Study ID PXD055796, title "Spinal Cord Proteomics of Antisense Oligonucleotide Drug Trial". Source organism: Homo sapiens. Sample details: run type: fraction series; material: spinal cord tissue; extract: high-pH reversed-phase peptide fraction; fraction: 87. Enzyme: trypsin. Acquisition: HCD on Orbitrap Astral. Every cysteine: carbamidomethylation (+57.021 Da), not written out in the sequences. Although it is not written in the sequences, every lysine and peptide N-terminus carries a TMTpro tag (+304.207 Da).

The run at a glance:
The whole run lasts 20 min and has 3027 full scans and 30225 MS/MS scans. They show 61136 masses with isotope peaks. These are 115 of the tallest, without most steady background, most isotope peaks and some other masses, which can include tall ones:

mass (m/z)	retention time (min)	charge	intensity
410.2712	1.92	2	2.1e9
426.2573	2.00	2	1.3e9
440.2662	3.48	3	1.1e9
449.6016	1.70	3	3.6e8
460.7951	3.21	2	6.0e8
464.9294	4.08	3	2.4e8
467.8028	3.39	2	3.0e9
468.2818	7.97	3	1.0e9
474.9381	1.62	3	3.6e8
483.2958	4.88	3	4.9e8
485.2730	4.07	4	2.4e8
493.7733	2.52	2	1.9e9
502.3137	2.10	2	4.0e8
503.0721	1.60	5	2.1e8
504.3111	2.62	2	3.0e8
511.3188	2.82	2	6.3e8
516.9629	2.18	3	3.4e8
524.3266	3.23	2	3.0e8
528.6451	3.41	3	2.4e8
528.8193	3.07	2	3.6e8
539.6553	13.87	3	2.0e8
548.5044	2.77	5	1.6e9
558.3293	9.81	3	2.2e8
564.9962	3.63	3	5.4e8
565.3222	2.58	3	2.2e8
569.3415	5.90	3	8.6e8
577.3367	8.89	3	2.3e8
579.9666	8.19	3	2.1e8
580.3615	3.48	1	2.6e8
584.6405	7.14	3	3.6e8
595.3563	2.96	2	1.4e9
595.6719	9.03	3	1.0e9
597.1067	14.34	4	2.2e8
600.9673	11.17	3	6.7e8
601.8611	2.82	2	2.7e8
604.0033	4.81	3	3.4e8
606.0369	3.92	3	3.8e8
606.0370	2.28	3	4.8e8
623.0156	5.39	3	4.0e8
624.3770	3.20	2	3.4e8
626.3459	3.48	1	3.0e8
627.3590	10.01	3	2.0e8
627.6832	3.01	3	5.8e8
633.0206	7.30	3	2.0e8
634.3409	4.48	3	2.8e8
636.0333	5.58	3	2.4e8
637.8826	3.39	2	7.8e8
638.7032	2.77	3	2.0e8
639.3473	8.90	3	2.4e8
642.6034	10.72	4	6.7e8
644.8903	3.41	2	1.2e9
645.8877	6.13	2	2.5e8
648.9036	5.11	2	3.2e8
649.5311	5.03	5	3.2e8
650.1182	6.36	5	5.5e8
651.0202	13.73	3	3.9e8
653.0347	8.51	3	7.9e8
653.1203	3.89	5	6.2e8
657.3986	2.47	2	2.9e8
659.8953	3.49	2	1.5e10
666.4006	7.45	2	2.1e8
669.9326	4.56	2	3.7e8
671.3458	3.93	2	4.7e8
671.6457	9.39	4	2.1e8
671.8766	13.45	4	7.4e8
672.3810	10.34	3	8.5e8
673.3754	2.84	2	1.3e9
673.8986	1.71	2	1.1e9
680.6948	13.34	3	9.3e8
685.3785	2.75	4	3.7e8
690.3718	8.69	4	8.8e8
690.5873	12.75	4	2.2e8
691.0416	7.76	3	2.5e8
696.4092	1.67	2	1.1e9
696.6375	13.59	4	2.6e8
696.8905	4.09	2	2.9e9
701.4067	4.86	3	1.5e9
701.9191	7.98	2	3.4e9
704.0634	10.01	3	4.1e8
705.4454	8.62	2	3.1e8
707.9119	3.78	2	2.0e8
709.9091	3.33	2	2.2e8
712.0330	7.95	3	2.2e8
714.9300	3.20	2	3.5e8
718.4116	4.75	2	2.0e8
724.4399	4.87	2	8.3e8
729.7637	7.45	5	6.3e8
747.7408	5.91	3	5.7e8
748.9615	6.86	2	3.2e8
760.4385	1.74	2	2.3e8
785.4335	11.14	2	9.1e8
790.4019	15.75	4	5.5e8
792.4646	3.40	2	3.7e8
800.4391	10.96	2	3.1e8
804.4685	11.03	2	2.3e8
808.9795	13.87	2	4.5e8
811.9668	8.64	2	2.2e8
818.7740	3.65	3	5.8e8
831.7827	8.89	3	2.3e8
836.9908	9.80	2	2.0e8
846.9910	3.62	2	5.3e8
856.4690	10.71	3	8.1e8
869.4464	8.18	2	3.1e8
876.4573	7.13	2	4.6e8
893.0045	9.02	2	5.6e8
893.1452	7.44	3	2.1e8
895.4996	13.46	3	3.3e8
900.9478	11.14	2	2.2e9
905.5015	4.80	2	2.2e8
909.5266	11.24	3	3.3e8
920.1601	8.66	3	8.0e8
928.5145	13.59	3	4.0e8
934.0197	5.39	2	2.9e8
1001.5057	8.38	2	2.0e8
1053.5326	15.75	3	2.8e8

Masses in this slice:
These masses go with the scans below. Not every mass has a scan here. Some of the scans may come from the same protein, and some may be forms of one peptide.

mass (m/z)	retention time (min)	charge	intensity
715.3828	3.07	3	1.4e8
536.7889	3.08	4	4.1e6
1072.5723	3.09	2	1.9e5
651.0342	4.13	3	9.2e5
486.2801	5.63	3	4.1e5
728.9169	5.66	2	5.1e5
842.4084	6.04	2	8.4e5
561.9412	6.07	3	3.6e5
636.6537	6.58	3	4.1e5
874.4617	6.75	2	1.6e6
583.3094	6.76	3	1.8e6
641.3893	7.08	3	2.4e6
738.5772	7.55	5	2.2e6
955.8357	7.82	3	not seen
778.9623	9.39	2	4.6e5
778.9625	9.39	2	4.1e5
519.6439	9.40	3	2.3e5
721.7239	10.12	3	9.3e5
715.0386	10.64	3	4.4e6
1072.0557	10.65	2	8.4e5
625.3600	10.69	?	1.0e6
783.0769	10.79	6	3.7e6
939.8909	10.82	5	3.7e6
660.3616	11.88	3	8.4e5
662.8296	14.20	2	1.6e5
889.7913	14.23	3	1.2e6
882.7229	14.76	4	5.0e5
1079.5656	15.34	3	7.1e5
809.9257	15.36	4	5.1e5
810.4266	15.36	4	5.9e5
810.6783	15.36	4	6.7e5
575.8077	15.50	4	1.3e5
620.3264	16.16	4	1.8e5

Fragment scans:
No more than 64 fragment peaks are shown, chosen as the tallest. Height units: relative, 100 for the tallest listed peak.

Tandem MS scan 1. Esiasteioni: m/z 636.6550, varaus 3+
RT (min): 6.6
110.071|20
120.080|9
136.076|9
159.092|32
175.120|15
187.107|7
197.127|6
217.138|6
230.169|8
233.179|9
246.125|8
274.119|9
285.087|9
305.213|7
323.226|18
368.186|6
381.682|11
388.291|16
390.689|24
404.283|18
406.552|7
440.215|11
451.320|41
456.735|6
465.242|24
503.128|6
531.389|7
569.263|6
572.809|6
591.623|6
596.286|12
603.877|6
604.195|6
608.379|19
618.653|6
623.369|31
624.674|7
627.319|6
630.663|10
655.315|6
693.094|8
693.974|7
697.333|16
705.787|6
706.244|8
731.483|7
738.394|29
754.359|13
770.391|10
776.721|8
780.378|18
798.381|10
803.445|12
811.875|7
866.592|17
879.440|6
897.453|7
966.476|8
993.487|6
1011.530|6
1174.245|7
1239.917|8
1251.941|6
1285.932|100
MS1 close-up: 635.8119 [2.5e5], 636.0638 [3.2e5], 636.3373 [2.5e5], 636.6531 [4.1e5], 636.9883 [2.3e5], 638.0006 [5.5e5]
Potential peptides: {"CMTTVSWDGDK": "near certain, 99%"}
From: Retinol-binding protein 1 (RBP1, P09455)
Identified fragments:
y1	451.320
y3	623.369
y4	738.394
b1	465.242
b2	596.286
b3	697.333
b4	798.381
b5	897.453
y6-H2O	993.487
b4-H2O	780.378
b5-H2O	879.440
b6-H2O	966.476
a4	770.391
immonium W	159.092
tag ion	305.213

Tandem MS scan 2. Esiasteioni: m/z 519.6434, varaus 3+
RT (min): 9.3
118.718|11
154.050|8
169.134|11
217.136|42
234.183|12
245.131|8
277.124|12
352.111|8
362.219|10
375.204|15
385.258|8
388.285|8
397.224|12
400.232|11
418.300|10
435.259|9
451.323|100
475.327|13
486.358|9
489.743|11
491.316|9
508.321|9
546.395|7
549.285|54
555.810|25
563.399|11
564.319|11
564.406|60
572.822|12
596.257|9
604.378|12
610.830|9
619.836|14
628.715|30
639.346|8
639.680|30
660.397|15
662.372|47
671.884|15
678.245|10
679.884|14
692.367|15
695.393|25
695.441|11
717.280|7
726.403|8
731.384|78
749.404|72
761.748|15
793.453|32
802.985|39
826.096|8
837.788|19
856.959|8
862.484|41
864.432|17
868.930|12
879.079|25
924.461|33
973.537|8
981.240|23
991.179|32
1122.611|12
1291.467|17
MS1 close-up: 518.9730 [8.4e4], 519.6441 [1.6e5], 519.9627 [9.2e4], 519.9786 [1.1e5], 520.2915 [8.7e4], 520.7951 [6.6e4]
Potential peptides: {"EDISIMIK": "near certain, 99%"}
From: Phosphatidylinositol 4-kinase alpha (PI4KA, P42356) (or a close relative)
Identified fragments:
y1	451.323
y2	564.406
y3	695.441
b2	549.285
b3	662.372
b4	749.404
b5	862.484
y2-H2O	546.395
b4-H2O	731.384

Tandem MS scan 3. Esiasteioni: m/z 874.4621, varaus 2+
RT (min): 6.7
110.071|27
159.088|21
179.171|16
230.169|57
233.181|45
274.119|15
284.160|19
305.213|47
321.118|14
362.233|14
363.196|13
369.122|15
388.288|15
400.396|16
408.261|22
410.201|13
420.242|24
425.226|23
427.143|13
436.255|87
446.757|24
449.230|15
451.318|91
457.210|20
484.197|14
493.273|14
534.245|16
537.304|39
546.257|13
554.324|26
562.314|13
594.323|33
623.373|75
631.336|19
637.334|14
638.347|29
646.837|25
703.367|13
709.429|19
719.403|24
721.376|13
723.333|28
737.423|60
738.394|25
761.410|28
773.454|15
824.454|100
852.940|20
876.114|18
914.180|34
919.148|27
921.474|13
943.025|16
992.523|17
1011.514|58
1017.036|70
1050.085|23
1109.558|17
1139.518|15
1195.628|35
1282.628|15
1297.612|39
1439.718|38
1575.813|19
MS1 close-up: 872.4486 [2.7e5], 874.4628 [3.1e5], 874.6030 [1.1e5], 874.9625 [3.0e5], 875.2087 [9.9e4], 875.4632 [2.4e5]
Compared with scan 1, the neutral mass is about 160.03 Da lighter. Shared peaks include that scan's y1, y3 and y4. Moved by the same mass: scan 1's b2 to 436.255 (b1 here), b3 to 537.304 (b2 here), b4 to 638.347 (b3 here), b5 to 737.423 (b4 here).
Potential peptides: {"MTTVSWDGDK": "near certain, 99%"}
From: Retinol-binding protein 1 (RBP1, P09455)
Identified fragments:
y1	451.318
y3	623.373
y4	738.394
y6	1011.514
b1	436.255
b2	537.304
b3	638.347
b4	737.423
b5	824.454
b9	1297.612
y4-NH3	721.376
b4-H2O	719.403
b6-H2O	992.523
a1	408.261
a4	709.429
tag ion	305.213

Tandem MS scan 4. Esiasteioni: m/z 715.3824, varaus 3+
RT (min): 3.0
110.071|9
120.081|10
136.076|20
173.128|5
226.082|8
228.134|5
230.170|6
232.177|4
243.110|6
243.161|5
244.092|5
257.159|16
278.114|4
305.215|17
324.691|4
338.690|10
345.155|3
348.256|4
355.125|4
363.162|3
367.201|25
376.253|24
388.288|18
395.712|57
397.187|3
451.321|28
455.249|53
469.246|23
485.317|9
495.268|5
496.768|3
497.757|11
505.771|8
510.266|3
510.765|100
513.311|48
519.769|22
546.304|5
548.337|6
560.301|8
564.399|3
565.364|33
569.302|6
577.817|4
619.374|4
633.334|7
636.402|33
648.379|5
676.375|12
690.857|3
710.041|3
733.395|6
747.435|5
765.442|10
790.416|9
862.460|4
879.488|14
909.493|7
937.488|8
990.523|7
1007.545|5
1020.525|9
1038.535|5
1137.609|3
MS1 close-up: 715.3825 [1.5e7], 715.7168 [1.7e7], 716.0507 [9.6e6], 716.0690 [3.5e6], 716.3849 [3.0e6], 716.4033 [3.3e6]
Potential peptides: {"AHYGGFTVQNEANK": "near certain, 99%"}
From: Fibrinogen beta chain (FGB, P02675)
Identified fragments:
y1	451.321
y2	565.364
y3	636.402
y4	765.442
y5	879.488
y6	1007.545
b1	376.253
b2	513.311
b2^2+	257.159
b3	676.375
b3^2+	338.690
b4	733.395
b4^2+	367.201
b5	790.416
b5^2+	395.712
b6	937.488
b6^2+	469.246
b7	1038.535
b7^2+	519.769
b8	1137.609
b8^2+	569.302
b9^2+	633.334
y2-NH3	548.337
y3-NH3	619.374
y4-H2O	747.435
y5-NH3	862.460
y6-NH3	990.523
y6-H2O^2+	495.268
b7-H2O	1020.525
b7-H2O^2+	510.765
b8-H2O^2+	560.301
a1	348.256
a2	485.317
a3	648.379
a6	909.493
int NE-H2O	226.082
int VQ	228.134
int QN	243.110
int NE	244.092
int YGG	278.114
immonium H	110.071
immonium F	120.081
immonium Y	136.076
tag ion	305.215

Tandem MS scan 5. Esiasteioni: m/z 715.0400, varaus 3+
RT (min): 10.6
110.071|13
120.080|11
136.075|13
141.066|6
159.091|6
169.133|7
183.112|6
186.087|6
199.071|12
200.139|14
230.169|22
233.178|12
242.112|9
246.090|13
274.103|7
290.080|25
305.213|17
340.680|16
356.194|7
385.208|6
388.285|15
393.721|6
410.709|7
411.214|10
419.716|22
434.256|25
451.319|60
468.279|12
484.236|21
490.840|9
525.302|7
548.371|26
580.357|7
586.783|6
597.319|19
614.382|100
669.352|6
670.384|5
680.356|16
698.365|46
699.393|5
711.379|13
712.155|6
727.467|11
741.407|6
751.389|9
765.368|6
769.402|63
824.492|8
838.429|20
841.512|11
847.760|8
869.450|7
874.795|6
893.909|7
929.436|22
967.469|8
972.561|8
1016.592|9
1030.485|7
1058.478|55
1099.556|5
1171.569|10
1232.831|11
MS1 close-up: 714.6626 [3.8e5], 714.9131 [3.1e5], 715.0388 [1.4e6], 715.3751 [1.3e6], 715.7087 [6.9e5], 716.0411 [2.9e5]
Potential peptides: {"EYTACELMNIYK": "near certain, 99%"}
From: Phenylalanine--tRNA ligase beta subunit (FARSB, Q9NSD9)
Identified fragments:
y1	451.319
y2	614.382
y3	727.467
y4	841.512
y5	972.561
b1	434.256
b2	597.319
b3	698.365
b4	769.402
b5	929.436
b6	1058.478
b7	1171.569
y4-NH3	824.492
b3-H2O	680.356
b4-H2O	751.389
a4	741.407
a6	1030.485
int MN	246.090
int CE	290.080
immonium Y	136.075
tag ion	305.213

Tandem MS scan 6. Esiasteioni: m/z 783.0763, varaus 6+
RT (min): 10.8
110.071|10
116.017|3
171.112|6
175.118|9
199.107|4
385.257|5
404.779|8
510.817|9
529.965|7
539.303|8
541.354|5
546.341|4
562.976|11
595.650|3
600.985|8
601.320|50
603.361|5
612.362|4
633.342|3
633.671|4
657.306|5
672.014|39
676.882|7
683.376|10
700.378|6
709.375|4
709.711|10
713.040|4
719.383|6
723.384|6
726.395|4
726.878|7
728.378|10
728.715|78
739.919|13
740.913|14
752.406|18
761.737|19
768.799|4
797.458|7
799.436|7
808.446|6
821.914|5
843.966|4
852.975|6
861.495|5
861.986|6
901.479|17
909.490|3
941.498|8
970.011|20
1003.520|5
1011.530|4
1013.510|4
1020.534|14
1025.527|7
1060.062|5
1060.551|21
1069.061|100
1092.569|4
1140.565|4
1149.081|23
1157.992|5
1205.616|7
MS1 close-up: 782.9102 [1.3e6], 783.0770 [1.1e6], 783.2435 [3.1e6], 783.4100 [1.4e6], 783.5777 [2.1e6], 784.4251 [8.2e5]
Potential peptides: {"KAPDAGGCLHADPDLGVLCPTGCQLQEALLQQERPIR via the M+1 peak": "near certain, 99%"}
From: Fibrinogen beta chain (FGB, P02675)
Identified fragments:
y1	175.118
y3	385.257
y4	541.354
y10^2+	612.362
y11^2+	676.882
y12^2+	740.913
y13^2+	797.458
y14^2+	861.495
y15^2+	941.498
y16^2+	970.011
y17^2+	1020.534
y18^2+	1069.061
y18^3+	713.040
y19^2+	1149.081
y20^2+	1205.616
b2^2+	404.779
b4^2+	510.817
b5^2+	546.341
b7^2+	603.361
b8^2+	683.376
b9^2+	739.919
b10^2+	808.446
b10^3+	539.303
b11^2+	843.966
b11^3+	562.976
b12^2+	901.479
b12^3+	601.320
b13^3+	633.671
b14^3+	672.014
b15^3+	709.711
b16^2+	1092.569
b16^3+	728.715
b17^3+	761.737
b18^3+	799.436
y7-NH3	909.490
y14-NH3^2+	852.975
y17-H2O^2+	1011.530
y18-H2O^2+	1060.062
y18-NH3^2+	1060.551
y19-NH3^2+	1140.565
int LG	171.112
int PT	199.107
int PTGCQL	657.306
immonium H	110.071

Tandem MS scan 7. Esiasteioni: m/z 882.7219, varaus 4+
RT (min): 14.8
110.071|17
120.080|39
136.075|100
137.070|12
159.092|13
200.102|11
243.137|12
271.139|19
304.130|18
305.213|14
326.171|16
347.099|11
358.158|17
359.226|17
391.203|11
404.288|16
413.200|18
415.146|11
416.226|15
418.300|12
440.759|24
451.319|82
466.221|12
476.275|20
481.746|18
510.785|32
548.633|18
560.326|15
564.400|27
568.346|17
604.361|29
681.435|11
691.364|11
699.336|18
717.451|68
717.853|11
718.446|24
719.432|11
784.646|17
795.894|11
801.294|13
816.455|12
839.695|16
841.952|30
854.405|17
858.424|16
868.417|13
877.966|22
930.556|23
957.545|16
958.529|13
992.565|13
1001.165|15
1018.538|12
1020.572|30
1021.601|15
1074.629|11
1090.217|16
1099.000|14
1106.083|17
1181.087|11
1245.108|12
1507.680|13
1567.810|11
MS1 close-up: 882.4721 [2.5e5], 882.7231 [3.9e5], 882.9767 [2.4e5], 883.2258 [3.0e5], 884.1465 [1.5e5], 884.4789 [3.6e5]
Potential peptides: {"AVEIYASVAQLSPLDSETLENEANNIK via the M+1 peak": "toss-up, 45%", "AVEIYASVAQLSPLDSETLEN(+0.98)EANNIK": "long shot, 10%"}
From: Laminin subunit gamma-1 (LAMC1, P11047), if the peptide is right
Identified fragments (first sequence):
y1	451.319
y2	564.400
y6	992.565
b3	604.361
b4	717.451
y26-NH3^2+	1567.810
b7-H2O	1020.572
parent-H2O^4+	877.966
int PLD	326.171
int SPLD	413.200
immonium Y	136.075
tag ion	305.213

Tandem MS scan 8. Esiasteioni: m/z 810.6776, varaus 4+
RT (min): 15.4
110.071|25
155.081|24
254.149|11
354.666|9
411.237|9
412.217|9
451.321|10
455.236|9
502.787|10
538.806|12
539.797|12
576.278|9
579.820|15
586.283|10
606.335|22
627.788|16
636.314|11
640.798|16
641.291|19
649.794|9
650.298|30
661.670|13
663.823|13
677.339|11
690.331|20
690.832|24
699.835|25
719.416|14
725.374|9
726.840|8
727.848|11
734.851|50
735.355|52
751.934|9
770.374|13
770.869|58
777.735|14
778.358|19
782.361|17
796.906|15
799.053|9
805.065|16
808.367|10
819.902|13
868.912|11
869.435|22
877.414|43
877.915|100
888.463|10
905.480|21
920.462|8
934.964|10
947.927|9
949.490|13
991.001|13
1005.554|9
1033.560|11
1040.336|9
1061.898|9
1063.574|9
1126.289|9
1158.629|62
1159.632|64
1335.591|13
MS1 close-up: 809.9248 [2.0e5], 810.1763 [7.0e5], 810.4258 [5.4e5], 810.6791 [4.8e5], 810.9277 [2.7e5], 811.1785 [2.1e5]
Potential peptides: {"DNEDGPQHTVAAVDLLVPGVGELFGGGLR via the M+3 peak": "very likely, 90%"}
From: Asparaginyl-tRNA synthetase (NARS2, Q96I59)
Identified fragments:
y6	606.335
y7	719.416
y9	905.480
y10^2+	502.787
y12	1158.629
y12^2+	579.820
b4	778.358
b9^2+	649.794
b11^2+	734.851
b12^2+	770.374
b13^2+	819.902
b14^2+	877.414
y9-NH3	888.463
b9-H2O^2+	640.798
b9-NH3^2+	641.291
b10-H2O^2+	690.331
b10-NH3^2+	690.832
b14-NH3^2+	868.912
int VPG	254.149
immonium H	110.071
b9^2+ M+1	650.298
b11^2+ M+1	735.355
b14^2+ M+1	877.915
y12 M+1	1159.632

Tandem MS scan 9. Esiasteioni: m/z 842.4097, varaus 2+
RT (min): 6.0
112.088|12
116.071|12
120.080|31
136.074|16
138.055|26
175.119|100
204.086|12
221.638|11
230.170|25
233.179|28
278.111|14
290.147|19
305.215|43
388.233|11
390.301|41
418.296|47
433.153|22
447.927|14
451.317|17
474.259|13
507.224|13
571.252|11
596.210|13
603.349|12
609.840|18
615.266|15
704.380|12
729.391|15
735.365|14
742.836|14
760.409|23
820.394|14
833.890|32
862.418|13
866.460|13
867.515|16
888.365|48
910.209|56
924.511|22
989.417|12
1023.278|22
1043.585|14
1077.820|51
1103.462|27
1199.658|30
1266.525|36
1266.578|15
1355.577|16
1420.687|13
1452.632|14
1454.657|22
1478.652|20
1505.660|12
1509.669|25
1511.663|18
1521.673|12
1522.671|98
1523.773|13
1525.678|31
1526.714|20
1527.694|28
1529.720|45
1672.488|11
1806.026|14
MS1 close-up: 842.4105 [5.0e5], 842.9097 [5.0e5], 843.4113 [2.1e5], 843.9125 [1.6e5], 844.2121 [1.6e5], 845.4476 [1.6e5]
Potential peptides: {"IYNTAGFYCDR": "near certain, 99%"}
From: Laminin subunit gamma-1 (LAMC1, P11047)
Identified fragments:
y1	175.119
y2	290.147
y7	888.365
y8	989.417
y9	1103.462
y10	1266.525
b1	418.296
b6	924.511
y3-NH3	433.153
y4-NH3	596.210
a1	390.301
parent-NH3^2+	833.890
immonium R-NH3	112.088
immonium F	120.080
immonium Y	136.074
tag ion	305.215

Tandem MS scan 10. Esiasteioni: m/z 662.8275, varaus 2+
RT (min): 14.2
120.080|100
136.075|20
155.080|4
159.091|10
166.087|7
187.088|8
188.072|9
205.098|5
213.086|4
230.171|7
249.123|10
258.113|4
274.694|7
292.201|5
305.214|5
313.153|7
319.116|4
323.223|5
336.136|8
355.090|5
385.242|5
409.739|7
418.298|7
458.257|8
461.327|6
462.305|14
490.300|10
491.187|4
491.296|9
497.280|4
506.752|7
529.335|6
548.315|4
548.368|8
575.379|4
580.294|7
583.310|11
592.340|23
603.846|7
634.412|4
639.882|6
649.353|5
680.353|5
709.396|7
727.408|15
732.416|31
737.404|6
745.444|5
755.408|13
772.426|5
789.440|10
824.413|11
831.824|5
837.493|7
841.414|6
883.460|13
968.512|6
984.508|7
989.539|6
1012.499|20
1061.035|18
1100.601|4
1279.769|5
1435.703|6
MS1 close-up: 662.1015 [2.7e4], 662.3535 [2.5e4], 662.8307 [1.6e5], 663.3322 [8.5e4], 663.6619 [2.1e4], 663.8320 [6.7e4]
Potential peptides: {"WTYQEFF": "near certain, 99%"}
From: Unconventional myosin-Va (MYO5A, Q9Y4I1)
Identified fragments:
y1	166.087
y2	313.153
b1	491.296
b2	592.340
b3	755.408
b4	883.460
b5	1012.499
b3-H2O	737.404
a3	727.408
a5	984.508
immonium F	120.080
immonium Y	136.075
immonium W	159.091
tag ion	305.214

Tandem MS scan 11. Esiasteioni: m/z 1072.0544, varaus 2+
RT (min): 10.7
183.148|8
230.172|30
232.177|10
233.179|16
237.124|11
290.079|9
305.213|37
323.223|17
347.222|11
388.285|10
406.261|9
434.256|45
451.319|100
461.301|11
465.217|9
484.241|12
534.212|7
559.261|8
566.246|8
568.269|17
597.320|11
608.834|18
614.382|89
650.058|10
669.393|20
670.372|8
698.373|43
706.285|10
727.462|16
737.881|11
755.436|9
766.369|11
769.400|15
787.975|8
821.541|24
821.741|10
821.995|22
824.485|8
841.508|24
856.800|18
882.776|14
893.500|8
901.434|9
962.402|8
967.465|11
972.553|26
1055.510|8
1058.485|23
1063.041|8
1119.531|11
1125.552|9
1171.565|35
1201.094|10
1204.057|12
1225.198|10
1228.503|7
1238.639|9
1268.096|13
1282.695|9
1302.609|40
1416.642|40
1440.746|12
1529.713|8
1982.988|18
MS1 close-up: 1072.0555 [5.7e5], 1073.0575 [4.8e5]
Same neutral mass as scan 5, at another charge and at about the same time. Recurring here: that scan's b4, b6, b7, y1, y2, y3, y4 and y5.
Potential peptides: {"EYTACELMNIYK": "near certain, 99%"}
From: Phenylalanine--tRNA ligase beta subunit (FARSB, Q9NSD9)
Identified fragments:
y1	451.319
y2	614.382
y3	727.462
y4	841.508
y5	972.553
b1	434.256
b2	597.320
b3	698.373
b4	769.400
b6	1058.485
b7	1171.565
b8	1302.609
b9	1416.642
b10	1529.713
y4-NH3	824.485
a1	406.261
a3	670.372
parent-H2O^2+	1063.041
int CE	290.079
tag ion	305.213

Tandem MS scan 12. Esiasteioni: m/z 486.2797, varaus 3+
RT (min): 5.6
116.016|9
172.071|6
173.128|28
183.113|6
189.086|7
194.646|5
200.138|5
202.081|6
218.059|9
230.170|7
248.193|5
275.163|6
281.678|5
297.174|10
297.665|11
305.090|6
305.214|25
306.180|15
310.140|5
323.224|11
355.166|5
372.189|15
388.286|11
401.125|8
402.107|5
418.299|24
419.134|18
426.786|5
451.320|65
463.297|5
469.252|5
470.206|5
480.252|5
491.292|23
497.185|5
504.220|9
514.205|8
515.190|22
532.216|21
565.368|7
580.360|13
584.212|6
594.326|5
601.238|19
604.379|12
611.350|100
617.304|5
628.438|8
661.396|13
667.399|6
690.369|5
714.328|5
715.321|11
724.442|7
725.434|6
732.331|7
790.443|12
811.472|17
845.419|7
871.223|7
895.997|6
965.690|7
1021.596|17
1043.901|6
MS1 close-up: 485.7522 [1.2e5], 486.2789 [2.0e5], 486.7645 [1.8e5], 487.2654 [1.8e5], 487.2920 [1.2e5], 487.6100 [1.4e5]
Potential peptides: {"WLGESEK": "very likely, 90%"}
From: Vacuolar protein sorting-associated protein 4B (VPS4B, O75351) (or a close relative)
Identified fragments:
y1	451.320
y2	580.360
y3	667.399
b1	491.292
b2	604.379
b3	661.396
b4	790.443
y2-H2O^2+	281.678
a1	463.297
tag ion	305.214

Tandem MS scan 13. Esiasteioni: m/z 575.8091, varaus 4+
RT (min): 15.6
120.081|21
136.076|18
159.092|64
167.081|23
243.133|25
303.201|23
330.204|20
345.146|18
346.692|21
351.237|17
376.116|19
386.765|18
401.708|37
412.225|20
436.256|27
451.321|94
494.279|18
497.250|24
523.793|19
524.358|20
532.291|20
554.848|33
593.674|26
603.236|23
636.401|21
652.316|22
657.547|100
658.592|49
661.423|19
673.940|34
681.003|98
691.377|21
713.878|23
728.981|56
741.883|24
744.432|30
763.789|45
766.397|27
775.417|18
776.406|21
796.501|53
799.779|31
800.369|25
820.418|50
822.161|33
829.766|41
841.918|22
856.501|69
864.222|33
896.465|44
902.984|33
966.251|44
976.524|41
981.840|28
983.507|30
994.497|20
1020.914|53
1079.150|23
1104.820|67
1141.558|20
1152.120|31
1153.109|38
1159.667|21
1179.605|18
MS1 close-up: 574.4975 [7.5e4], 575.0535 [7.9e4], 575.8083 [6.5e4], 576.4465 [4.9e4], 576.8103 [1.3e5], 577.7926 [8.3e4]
Potential peptides: {"MGPTELLIEMEDWK": "very likely, 90%"}
From: Fibrinogen beta chain (FGB, P02675)
Identified fragments:
y1	451.321
y6	1141.558
b1	436.256
b4	691.377
b5	820.418
b8	1159.667
y5-H2O	994.497
immonium W	159.092

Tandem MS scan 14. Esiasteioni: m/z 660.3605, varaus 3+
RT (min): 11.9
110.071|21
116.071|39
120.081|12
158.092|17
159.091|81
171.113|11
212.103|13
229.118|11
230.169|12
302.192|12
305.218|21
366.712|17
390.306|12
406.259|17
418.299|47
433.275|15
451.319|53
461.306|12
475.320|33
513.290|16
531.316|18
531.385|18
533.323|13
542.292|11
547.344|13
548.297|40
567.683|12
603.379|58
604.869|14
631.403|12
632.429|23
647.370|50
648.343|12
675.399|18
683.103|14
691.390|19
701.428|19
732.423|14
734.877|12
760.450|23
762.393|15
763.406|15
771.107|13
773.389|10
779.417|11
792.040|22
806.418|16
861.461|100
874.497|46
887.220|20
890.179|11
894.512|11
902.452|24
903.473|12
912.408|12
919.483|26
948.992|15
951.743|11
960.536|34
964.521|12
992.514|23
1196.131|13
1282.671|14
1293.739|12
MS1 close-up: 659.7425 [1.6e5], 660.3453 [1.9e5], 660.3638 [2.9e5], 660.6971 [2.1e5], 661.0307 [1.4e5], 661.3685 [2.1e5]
Potential peptides: {"IDN(+0.98)DRVVCAVATALR via the M+1 peak": "very likely, 85%"}
From: Catenin delta-2 (CTNND2, Q9UQB3)
Identified fragments:
y5	531.316
y7	701.428
y8	861.461
y9	960.536
b1	418.299
b2	533.323
b3	648.343
b5	919.483
y1-NH3	158.092
b5-NH3	902.452
a1	390.306

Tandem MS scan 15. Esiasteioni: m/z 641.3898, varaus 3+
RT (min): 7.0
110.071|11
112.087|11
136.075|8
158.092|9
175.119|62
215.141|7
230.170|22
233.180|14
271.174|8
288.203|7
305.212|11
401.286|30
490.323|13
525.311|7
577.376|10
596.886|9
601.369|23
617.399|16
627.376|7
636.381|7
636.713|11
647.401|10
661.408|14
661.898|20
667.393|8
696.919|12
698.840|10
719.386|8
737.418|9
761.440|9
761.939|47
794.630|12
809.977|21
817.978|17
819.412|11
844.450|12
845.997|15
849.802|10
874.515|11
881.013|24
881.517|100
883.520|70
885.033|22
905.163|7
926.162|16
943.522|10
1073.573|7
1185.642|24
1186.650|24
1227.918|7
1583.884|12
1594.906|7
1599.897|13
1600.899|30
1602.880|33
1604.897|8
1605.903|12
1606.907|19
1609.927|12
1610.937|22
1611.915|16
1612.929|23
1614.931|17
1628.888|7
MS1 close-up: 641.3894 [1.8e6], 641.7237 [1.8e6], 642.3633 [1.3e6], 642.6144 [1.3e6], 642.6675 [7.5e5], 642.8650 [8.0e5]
Potential peptides: {"KLEVNEAELLR": "near certain, 99%"}
From: Caveolae-associated protein 1 (CAVIN1, Q6NZI2)
Identified fragments:
y1	175.119
y2	288.203
y3	401.286
y5	601.369
y7	844.450
y8	943.522
y10	1185.642
b3^2+	490.323
b5^2+	596.886
b6^2+	661.408
b7^2+	696.919
b8^2+	761.440
b9^2+	817.978
b10^2+	874.515
y1-NH3	158.092
y2-NH3	271.174
immonium R-NH3	112.087
tag ion	305.212
y10 M+1	1186.650

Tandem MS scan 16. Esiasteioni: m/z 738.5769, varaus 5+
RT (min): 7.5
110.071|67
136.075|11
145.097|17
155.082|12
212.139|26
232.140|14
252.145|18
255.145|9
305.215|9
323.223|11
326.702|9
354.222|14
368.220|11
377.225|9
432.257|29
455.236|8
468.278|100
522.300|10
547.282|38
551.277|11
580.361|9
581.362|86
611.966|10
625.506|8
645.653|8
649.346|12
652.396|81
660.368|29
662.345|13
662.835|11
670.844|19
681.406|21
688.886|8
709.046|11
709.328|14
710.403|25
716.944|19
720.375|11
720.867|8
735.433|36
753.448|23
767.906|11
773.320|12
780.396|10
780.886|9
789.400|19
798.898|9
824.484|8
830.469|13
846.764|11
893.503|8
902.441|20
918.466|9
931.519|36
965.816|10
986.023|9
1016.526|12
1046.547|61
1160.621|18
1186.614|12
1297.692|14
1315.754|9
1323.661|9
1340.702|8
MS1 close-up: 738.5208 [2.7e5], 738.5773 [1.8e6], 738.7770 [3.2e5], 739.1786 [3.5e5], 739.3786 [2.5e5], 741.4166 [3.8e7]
Potential peptides: no reliable match

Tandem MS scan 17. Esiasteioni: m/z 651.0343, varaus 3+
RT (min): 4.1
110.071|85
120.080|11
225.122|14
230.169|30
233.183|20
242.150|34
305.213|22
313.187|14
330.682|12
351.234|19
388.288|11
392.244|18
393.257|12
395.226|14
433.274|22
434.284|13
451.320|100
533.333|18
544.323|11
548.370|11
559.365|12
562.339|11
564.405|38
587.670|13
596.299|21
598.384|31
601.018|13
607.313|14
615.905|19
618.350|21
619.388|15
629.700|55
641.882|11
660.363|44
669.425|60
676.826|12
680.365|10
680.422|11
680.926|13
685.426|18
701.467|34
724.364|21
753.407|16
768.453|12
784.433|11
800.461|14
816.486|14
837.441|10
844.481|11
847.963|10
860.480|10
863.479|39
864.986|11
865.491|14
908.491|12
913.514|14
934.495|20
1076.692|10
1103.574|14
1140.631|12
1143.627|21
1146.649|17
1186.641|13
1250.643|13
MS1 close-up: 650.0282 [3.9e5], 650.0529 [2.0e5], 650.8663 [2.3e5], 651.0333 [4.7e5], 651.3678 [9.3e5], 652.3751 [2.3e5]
Potential peptides: {"SGM(+15.99)QIALNDHLK": "near certain, 99%"}
From: Endothelin receptor type B (EDNRB, P24530)
Identified fragments:
y1	451.320
y2	564.405
y3	701.467
y3^2+	351.234
y4	816.486
b1	392.244
b3	596.299
b4	724.364
b5	837.441
b6	908.491
b9	1250.643
y5-NH3	913.514
b4-CH4SO	660.363
b6-CH4SO	844.481
b9-CH4SO	1186.641
parent-CH4SO^3+	629.700
int QIA	313.187
immonium H	110.071
tag ion	305.213

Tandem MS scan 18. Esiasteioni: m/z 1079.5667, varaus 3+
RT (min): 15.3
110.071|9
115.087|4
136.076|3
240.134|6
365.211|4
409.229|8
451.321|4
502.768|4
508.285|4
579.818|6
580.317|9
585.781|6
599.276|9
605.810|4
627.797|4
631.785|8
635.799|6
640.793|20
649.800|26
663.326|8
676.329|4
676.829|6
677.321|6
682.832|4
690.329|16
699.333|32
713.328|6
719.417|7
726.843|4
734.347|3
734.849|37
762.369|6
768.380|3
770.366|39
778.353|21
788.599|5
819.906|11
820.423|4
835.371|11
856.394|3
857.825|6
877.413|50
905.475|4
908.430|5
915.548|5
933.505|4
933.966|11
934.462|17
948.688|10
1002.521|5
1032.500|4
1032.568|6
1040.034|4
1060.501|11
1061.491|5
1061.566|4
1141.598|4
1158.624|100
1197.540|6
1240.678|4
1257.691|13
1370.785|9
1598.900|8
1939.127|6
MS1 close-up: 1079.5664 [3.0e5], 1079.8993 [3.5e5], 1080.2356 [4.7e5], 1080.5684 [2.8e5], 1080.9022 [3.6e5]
Potential peptides: {"DNEDGPQHTVAAVDLLVPGVGELFGGGLR": "near certain, 99%"}
From: Asparaginyl-tRNA synthetase (NARS2, Q96I59)
Identified fragments:
y7	719.417
y9	905.475
y11	1061.566
y12	1158.624
y12^2+	579.818
y13	1257.691
y14	1370.785
y16	1598.900
y20	1939.127
b3	663.326
b4	778.353
b5	835.371
b7	1060.501
b8	1197.540
b8^2+	599.276
b9^2+	649.800
b10^2+	699.333
b11^2+	734.849
b12^2+	770.366
b13^2+	819.906
b14^2+	877.413
b15^2+	933.966
b17^2+	1040.034
y12-NH3	1141.598
y13-NH3	1240.678
b9-H2O^2+	640.793
b10-H2O^2+	690.329
immonium H	110.071
b15^2+ M+1	934.462

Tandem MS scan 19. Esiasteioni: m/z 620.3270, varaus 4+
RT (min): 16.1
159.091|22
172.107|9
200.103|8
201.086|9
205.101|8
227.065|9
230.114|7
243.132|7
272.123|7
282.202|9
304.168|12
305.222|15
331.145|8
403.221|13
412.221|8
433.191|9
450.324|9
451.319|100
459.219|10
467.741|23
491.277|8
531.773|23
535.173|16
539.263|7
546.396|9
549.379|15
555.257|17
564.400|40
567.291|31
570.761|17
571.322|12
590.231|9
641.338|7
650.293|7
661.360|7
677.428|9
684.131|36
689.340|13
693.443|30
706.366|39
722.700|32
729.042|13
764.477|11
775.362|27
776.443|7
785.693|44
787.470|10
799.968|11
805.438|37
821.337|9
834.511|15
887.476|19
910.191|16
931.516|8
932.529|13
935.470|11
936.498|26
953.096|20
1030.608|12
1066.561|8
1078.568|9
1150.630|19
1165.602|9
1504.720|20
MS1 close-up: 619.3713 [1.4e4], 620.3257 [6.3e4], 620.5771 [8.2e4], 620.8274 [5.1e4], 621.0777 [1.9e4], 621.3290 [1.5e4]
Potential peptides: {"N(+0.98)ATNVEQAFMTMAAEIK": "likely, 80%", "NATN(+0.98)VEQAFMTMAAEIK": "long shot, 5%"}
From: Ras-related protein Rab-1B (RAB1B, Q9H0U4) (or a close relative)
Identified fragments (first sequence):
y1	451.319
y2	564.400
y3	693.443
y4	764.477
b2	491.277
b4	706.366
b5	805.438
y14-NH3^2+	935.470
b4-NH3	689.340
int AAE	272.123

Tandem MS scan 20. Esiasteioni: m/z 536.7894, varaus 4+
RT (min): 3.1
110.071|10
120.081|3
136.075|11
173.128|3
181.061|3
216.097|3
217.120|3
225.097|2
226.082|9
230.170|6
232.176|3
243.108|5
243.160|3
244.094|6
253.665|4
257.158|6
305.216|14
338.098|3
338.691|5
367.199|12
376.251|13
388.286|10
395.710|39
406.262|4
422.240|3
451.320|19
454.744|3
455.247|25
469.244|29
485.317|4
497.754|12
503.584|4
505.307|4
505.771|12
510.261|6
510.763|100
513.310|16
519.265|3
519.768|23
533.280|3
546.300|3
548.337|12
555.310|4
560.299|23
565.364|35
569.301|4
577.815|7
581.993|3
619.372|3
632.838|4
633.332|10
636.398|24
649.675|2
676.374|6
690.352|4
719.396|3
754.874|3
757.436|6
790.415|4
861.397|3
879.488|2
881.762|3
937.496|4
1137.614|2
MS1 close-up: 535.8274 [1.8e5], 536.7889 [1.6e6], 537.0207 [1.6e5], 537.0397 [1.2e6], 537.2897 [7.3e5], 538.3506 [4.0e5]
The same neutral mass as scan 4, in a different charge state and at about the same time. Recurring here: scan 4's b6^2+, b7^2+, b8^2+, b9^2+, y1, y2, y3 and y5.
Potential peptides: {"AHYGGFTVQNEANK": "near certain, 99%"}
From: Fibrinogen beta chain (FGB, P02675)
Identified fragments:
y1	451.320
y2	565.364
y3	636.398
y5	879.488
b1	376.251
b2	513.310
b2^2+	257.158
b3	676.374
b3^2+	338.691
b4^2+	367.199
b5	790.415
b5^2+	395.710
b6^2+	469.244
b7^2+	519.768
b8^2+	569.301
b9^2+	633.332
b10^2+	690.352
b11^2+	754.874
y2-NH3	548.337
y3-NH3	619.372
b7-H2O^2+	510.763
b8-H2O^2+	560.299
a2	485.317
int NE-CO	216.097
int NE-H2O	226.082
int QN	243.108
int NE	244.094
immonium H	110.071
immonium F	120.081
immonium Y	136.075
tag ion	305.216

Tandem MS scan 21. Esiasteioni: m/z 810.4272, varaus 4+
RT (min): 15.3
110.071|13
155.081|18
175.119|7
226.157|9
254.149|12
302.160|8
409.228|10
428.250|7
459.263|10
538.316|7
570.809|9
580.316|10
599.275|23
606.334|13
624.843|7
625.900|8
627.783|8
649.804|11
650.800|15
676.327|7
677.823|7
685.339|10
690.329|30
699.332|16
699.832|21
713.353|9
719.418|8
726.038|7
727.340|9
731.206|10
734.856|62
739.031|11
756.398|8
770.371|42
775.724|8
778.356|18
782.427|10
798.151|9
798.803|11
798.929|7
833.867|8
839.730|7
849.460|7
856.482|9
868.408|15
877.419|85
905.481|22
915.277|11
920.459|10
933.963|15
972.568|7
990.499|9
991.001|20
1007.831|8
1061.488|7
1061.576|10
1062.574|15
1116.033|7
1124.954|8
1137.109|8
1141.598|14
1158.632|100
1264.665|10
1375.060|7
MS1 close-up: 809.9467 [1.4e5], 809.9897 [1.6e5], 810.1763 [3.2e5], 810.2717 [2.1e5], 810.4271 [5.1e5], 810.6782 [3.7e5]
Potential peptides: {"DNEDGPQHTVAAVDLLVPGVGELFGGGLR via the M+2 peak": "near certain, 99%"}
From: Asparaginyl-tRNA synthetase (NARS2, Q96I59)
Identified fragments:
y1	175.119
y5	459.263
y6	606.334
y7	719.418
y9	905.481
y11	1061.576
y12	1158.632
b4	778.356
b8^2+	599.275
b9^2+	649.804
b10^2+	699.332
b11^2+	734.856
b12^2+	770.371
b14^2+	877.419
b15^2+	933.963
b16^2+	990.499
y12-NH3	1141.598
y12-H2O^2+	570.809
b10-H2O^2+	690.329
b14-H2O^2+	868.408
int GP	155.081
int VPG	254.149
immonium H	110.071
b10^2+ M+1	699.832
b16^2+ M+1	991.001
y11 M+1	1062.574

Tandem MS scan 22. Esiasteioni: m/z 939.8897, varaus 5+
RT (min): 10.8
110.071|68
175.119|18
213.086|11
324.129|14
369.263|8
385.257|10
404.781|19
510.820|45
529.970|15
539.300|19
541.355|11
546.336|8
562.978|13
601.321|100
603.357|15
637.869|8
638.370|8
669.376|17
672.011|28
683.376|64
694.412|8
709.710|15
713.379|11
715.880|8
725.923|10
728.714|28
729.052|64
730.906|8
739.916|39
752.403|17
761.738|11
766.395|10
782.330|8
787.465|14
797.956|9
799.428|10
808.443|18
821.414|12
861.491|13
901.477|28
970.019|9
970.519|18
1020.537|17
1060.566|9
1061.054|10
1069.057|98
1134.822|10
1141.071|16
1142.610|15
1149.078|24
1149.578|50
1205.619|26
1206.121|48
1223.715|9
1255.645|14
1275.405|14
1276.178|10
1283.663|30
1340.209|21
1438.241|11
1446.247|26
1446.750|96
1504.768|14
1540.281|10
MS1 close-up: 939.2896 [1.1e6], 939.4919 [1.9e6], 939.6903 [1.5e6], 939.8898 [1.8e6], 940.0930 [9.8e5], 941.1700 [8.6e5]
Potential peptides: {"KAPDAGGCLHADPDLGVLCPTGCQLQEALLQQERPIR via the M+3 peak": "near certain, 99%"}
From: Fibrinogen beta chain (FGB, P02675)
Identified fragments:
y1	175.119
y3	385.257
y4	541.355
y10	1223.715
y14^2+	861.491
y16^2+	970.019
y17^2+	1020.537
y18^2+	1069.057
y19^2+	1149.078
y19^3+	766.395
y20^2+	1205.619
y22^2+	1283.663
y23^2+	1340.209
y25^2+	1446.247
b1^2+	369.263
b2^2+	404.781
b4^2+	510.820
b5^2+	546.336
b7^2+	603.357
b8^2+	683.376
b9^2+	739.916
b10^2+	808.443
b10^3+	539.300
b11^3+	562.978
b12^2+	901.477
b12^3+	601.321
b14^3+	672.011
b15^3+	709.710
b16^3+	728.714
b17^3+	761.738
b18^3+	799.428
b9-H2O^2+	730.906
int PD	213.086
int HAD	324.129
immonium H	110.071
b16^3+ M+1	729.052
y16^2+ M+1	970.519
y19^2+ M+1	1149.578
y20^2+ M+1	1206.121
y25^2+ M+1	1446.750

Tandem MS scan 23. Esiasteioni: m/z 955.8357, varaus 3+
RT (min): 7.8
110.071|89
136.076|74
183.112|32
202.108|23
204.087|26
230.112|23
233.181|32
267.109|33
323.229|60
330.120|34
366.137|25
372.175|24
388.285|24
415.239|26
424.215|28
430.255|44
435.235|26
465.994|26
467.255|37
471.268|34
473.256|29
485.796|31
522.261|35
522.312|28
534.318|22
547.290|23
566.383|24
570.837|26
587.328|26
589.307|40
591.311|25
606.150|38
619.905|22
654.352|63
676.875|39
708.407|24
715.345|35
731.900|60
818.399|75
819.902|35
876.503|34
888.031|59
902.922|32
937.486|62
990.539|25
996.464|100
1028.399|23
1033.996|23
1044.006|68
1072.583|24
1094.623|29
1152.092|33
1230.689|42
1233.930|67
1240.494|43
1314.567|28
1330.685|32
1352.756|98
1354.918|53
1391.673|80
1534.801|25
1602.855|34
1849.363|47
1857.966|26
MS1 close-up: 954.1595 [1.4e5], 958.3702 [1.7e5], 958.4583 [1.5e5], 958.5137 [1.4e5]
Potential peptides: {"GGETSEMYLIQPDSSVKPYR": "long shot, 30%"}
From: Fibrinogen beta chain (FGB, P02675), if the peptide is right
Identified fragments:
y3	435.235
y7^2+	570.837
y9	1352.756
y9^2+	676.875
b7	996.464
y10-H2O^2+	731.900
immonium Y	136.076

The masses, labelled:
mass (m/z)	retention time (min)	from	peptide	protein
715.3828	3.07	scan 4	AHYGGFTVQNEANK	FGB
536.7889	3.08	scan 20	AHYGGFTVQNEANK	FGB
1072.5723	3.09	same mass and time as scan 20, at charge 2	AHYGGFTVQNEANK	FGB
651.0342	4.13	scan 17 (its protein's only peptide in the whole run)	SGM(+15.99)QIALNDHLK	EDNRB (rests on one peptide)
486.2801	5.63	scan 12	WLGESEK	VPS4B (or a close relative)
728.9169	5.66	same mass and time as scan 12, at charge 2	WLGESEK	VPS4B (or a close relative)
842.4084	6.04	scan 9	IYNTAGFYCDR	LAMC1
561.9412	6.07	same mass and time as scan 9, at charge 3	IYNTAGFYCDR	LAMC1
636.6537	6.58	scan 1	CMTTVSWDGDK	RBP1
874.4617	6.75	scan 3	MTTVSWDGDK	RBP1
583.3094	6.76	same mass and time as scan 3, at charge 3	MTTVSWDGDK	RBP1
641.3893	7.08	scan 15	KLEVNEAELLR	CAVIN1
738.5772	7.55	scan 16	no label	-
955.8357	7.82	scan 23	GGETSEMYLIQPDSSVKPYR (only a guess)	FGB, if the peptide is right
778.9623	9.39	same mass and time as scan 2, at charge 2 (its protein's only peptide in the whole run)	EDISIMIK	PI4KA (or a close relative) (rests on one peptide)
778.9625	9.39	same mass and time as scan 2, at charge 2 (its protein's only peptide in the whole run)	EDISIMIK	PI4KA (or a close relative) (rests on one peptide)
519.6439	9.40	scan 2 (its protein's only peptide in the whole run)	EDISIMIK	PI4KA (or a close relative) (rests on one peptide)
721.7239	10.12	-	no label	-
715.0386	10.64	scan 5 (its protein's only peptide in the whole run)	EYTACELMNIYK	FARSB (rests on one peptide)
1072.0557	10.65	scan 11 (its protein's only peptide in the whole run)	EYTACELMNIYK	FARSB (rests on one peptide)
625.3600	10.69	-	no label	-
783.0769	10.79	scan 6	KAPDAGGCLHADPDLGVLCPTGCQLQEALLQQERPIR via the M+1 peak	FGB
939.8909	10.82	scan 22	KAPDAGGCLHADPDLGVLCPTGCQLQEALLQQERPIR via the M+3 peak	FGB
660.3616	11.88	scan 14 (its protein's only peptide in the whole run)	IDN(+0.98)DRVVCAVATALR via the M+1 peak	CTNND2 (rests on one peptide)
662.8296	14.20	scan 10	WTYQEFF	MYO5A
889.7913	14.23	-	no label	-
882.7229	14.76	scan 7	AVEIYASVAQLSPLDSETLENEANNIK via the M+1 peak (only a guess)	LAMC1, if the peptide is right
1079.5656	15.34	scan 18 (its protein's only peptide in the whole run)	DNEDGPQHTVAAVDLLVPGVGELFGGGLR	NARS2 (rests on one peptide)
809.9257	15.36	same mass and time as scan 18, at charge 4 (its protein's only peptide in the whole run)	DNEDGPQHTVAAVDLLVPGVGELFGGGLR	NARS2 (rests on one peptide)
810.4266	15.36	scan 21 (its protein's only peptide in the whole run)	DNEDGPQHTVAAVDLLVPGVGELFGGGLR via the M+2 peak	NARS2 (rests on one peptide)
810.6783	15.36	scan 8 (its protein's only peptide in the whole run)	DNEDGPQHTVAAVDLLVPGVGELFGGGLR via the M+3 peak	NARS2 (rests on one peptide)
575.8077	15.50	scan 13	MGPTELLIEMEDWK	FGB
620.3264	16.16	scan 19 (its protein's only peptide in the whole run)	N(+0.98)ATNVEQAFMTMAAEIK (site uncertain)	RAB1B (or a close relative) (rests on one peptide)

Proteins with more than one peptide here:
- Scans 1 and 3: 2 peptides of Retinol-binding protein 1 (RBP1, P09455). These scans cover residues 83-93 of its 135 residues.
- Scans 4, 6, 13, 20 and 22: 3 peptides of Fibrinogen beta chain (FGB, P02675). These scans cover residues 88-124, 335-348 and 354-367 of its 491 residues. Scan 23 may belong here too.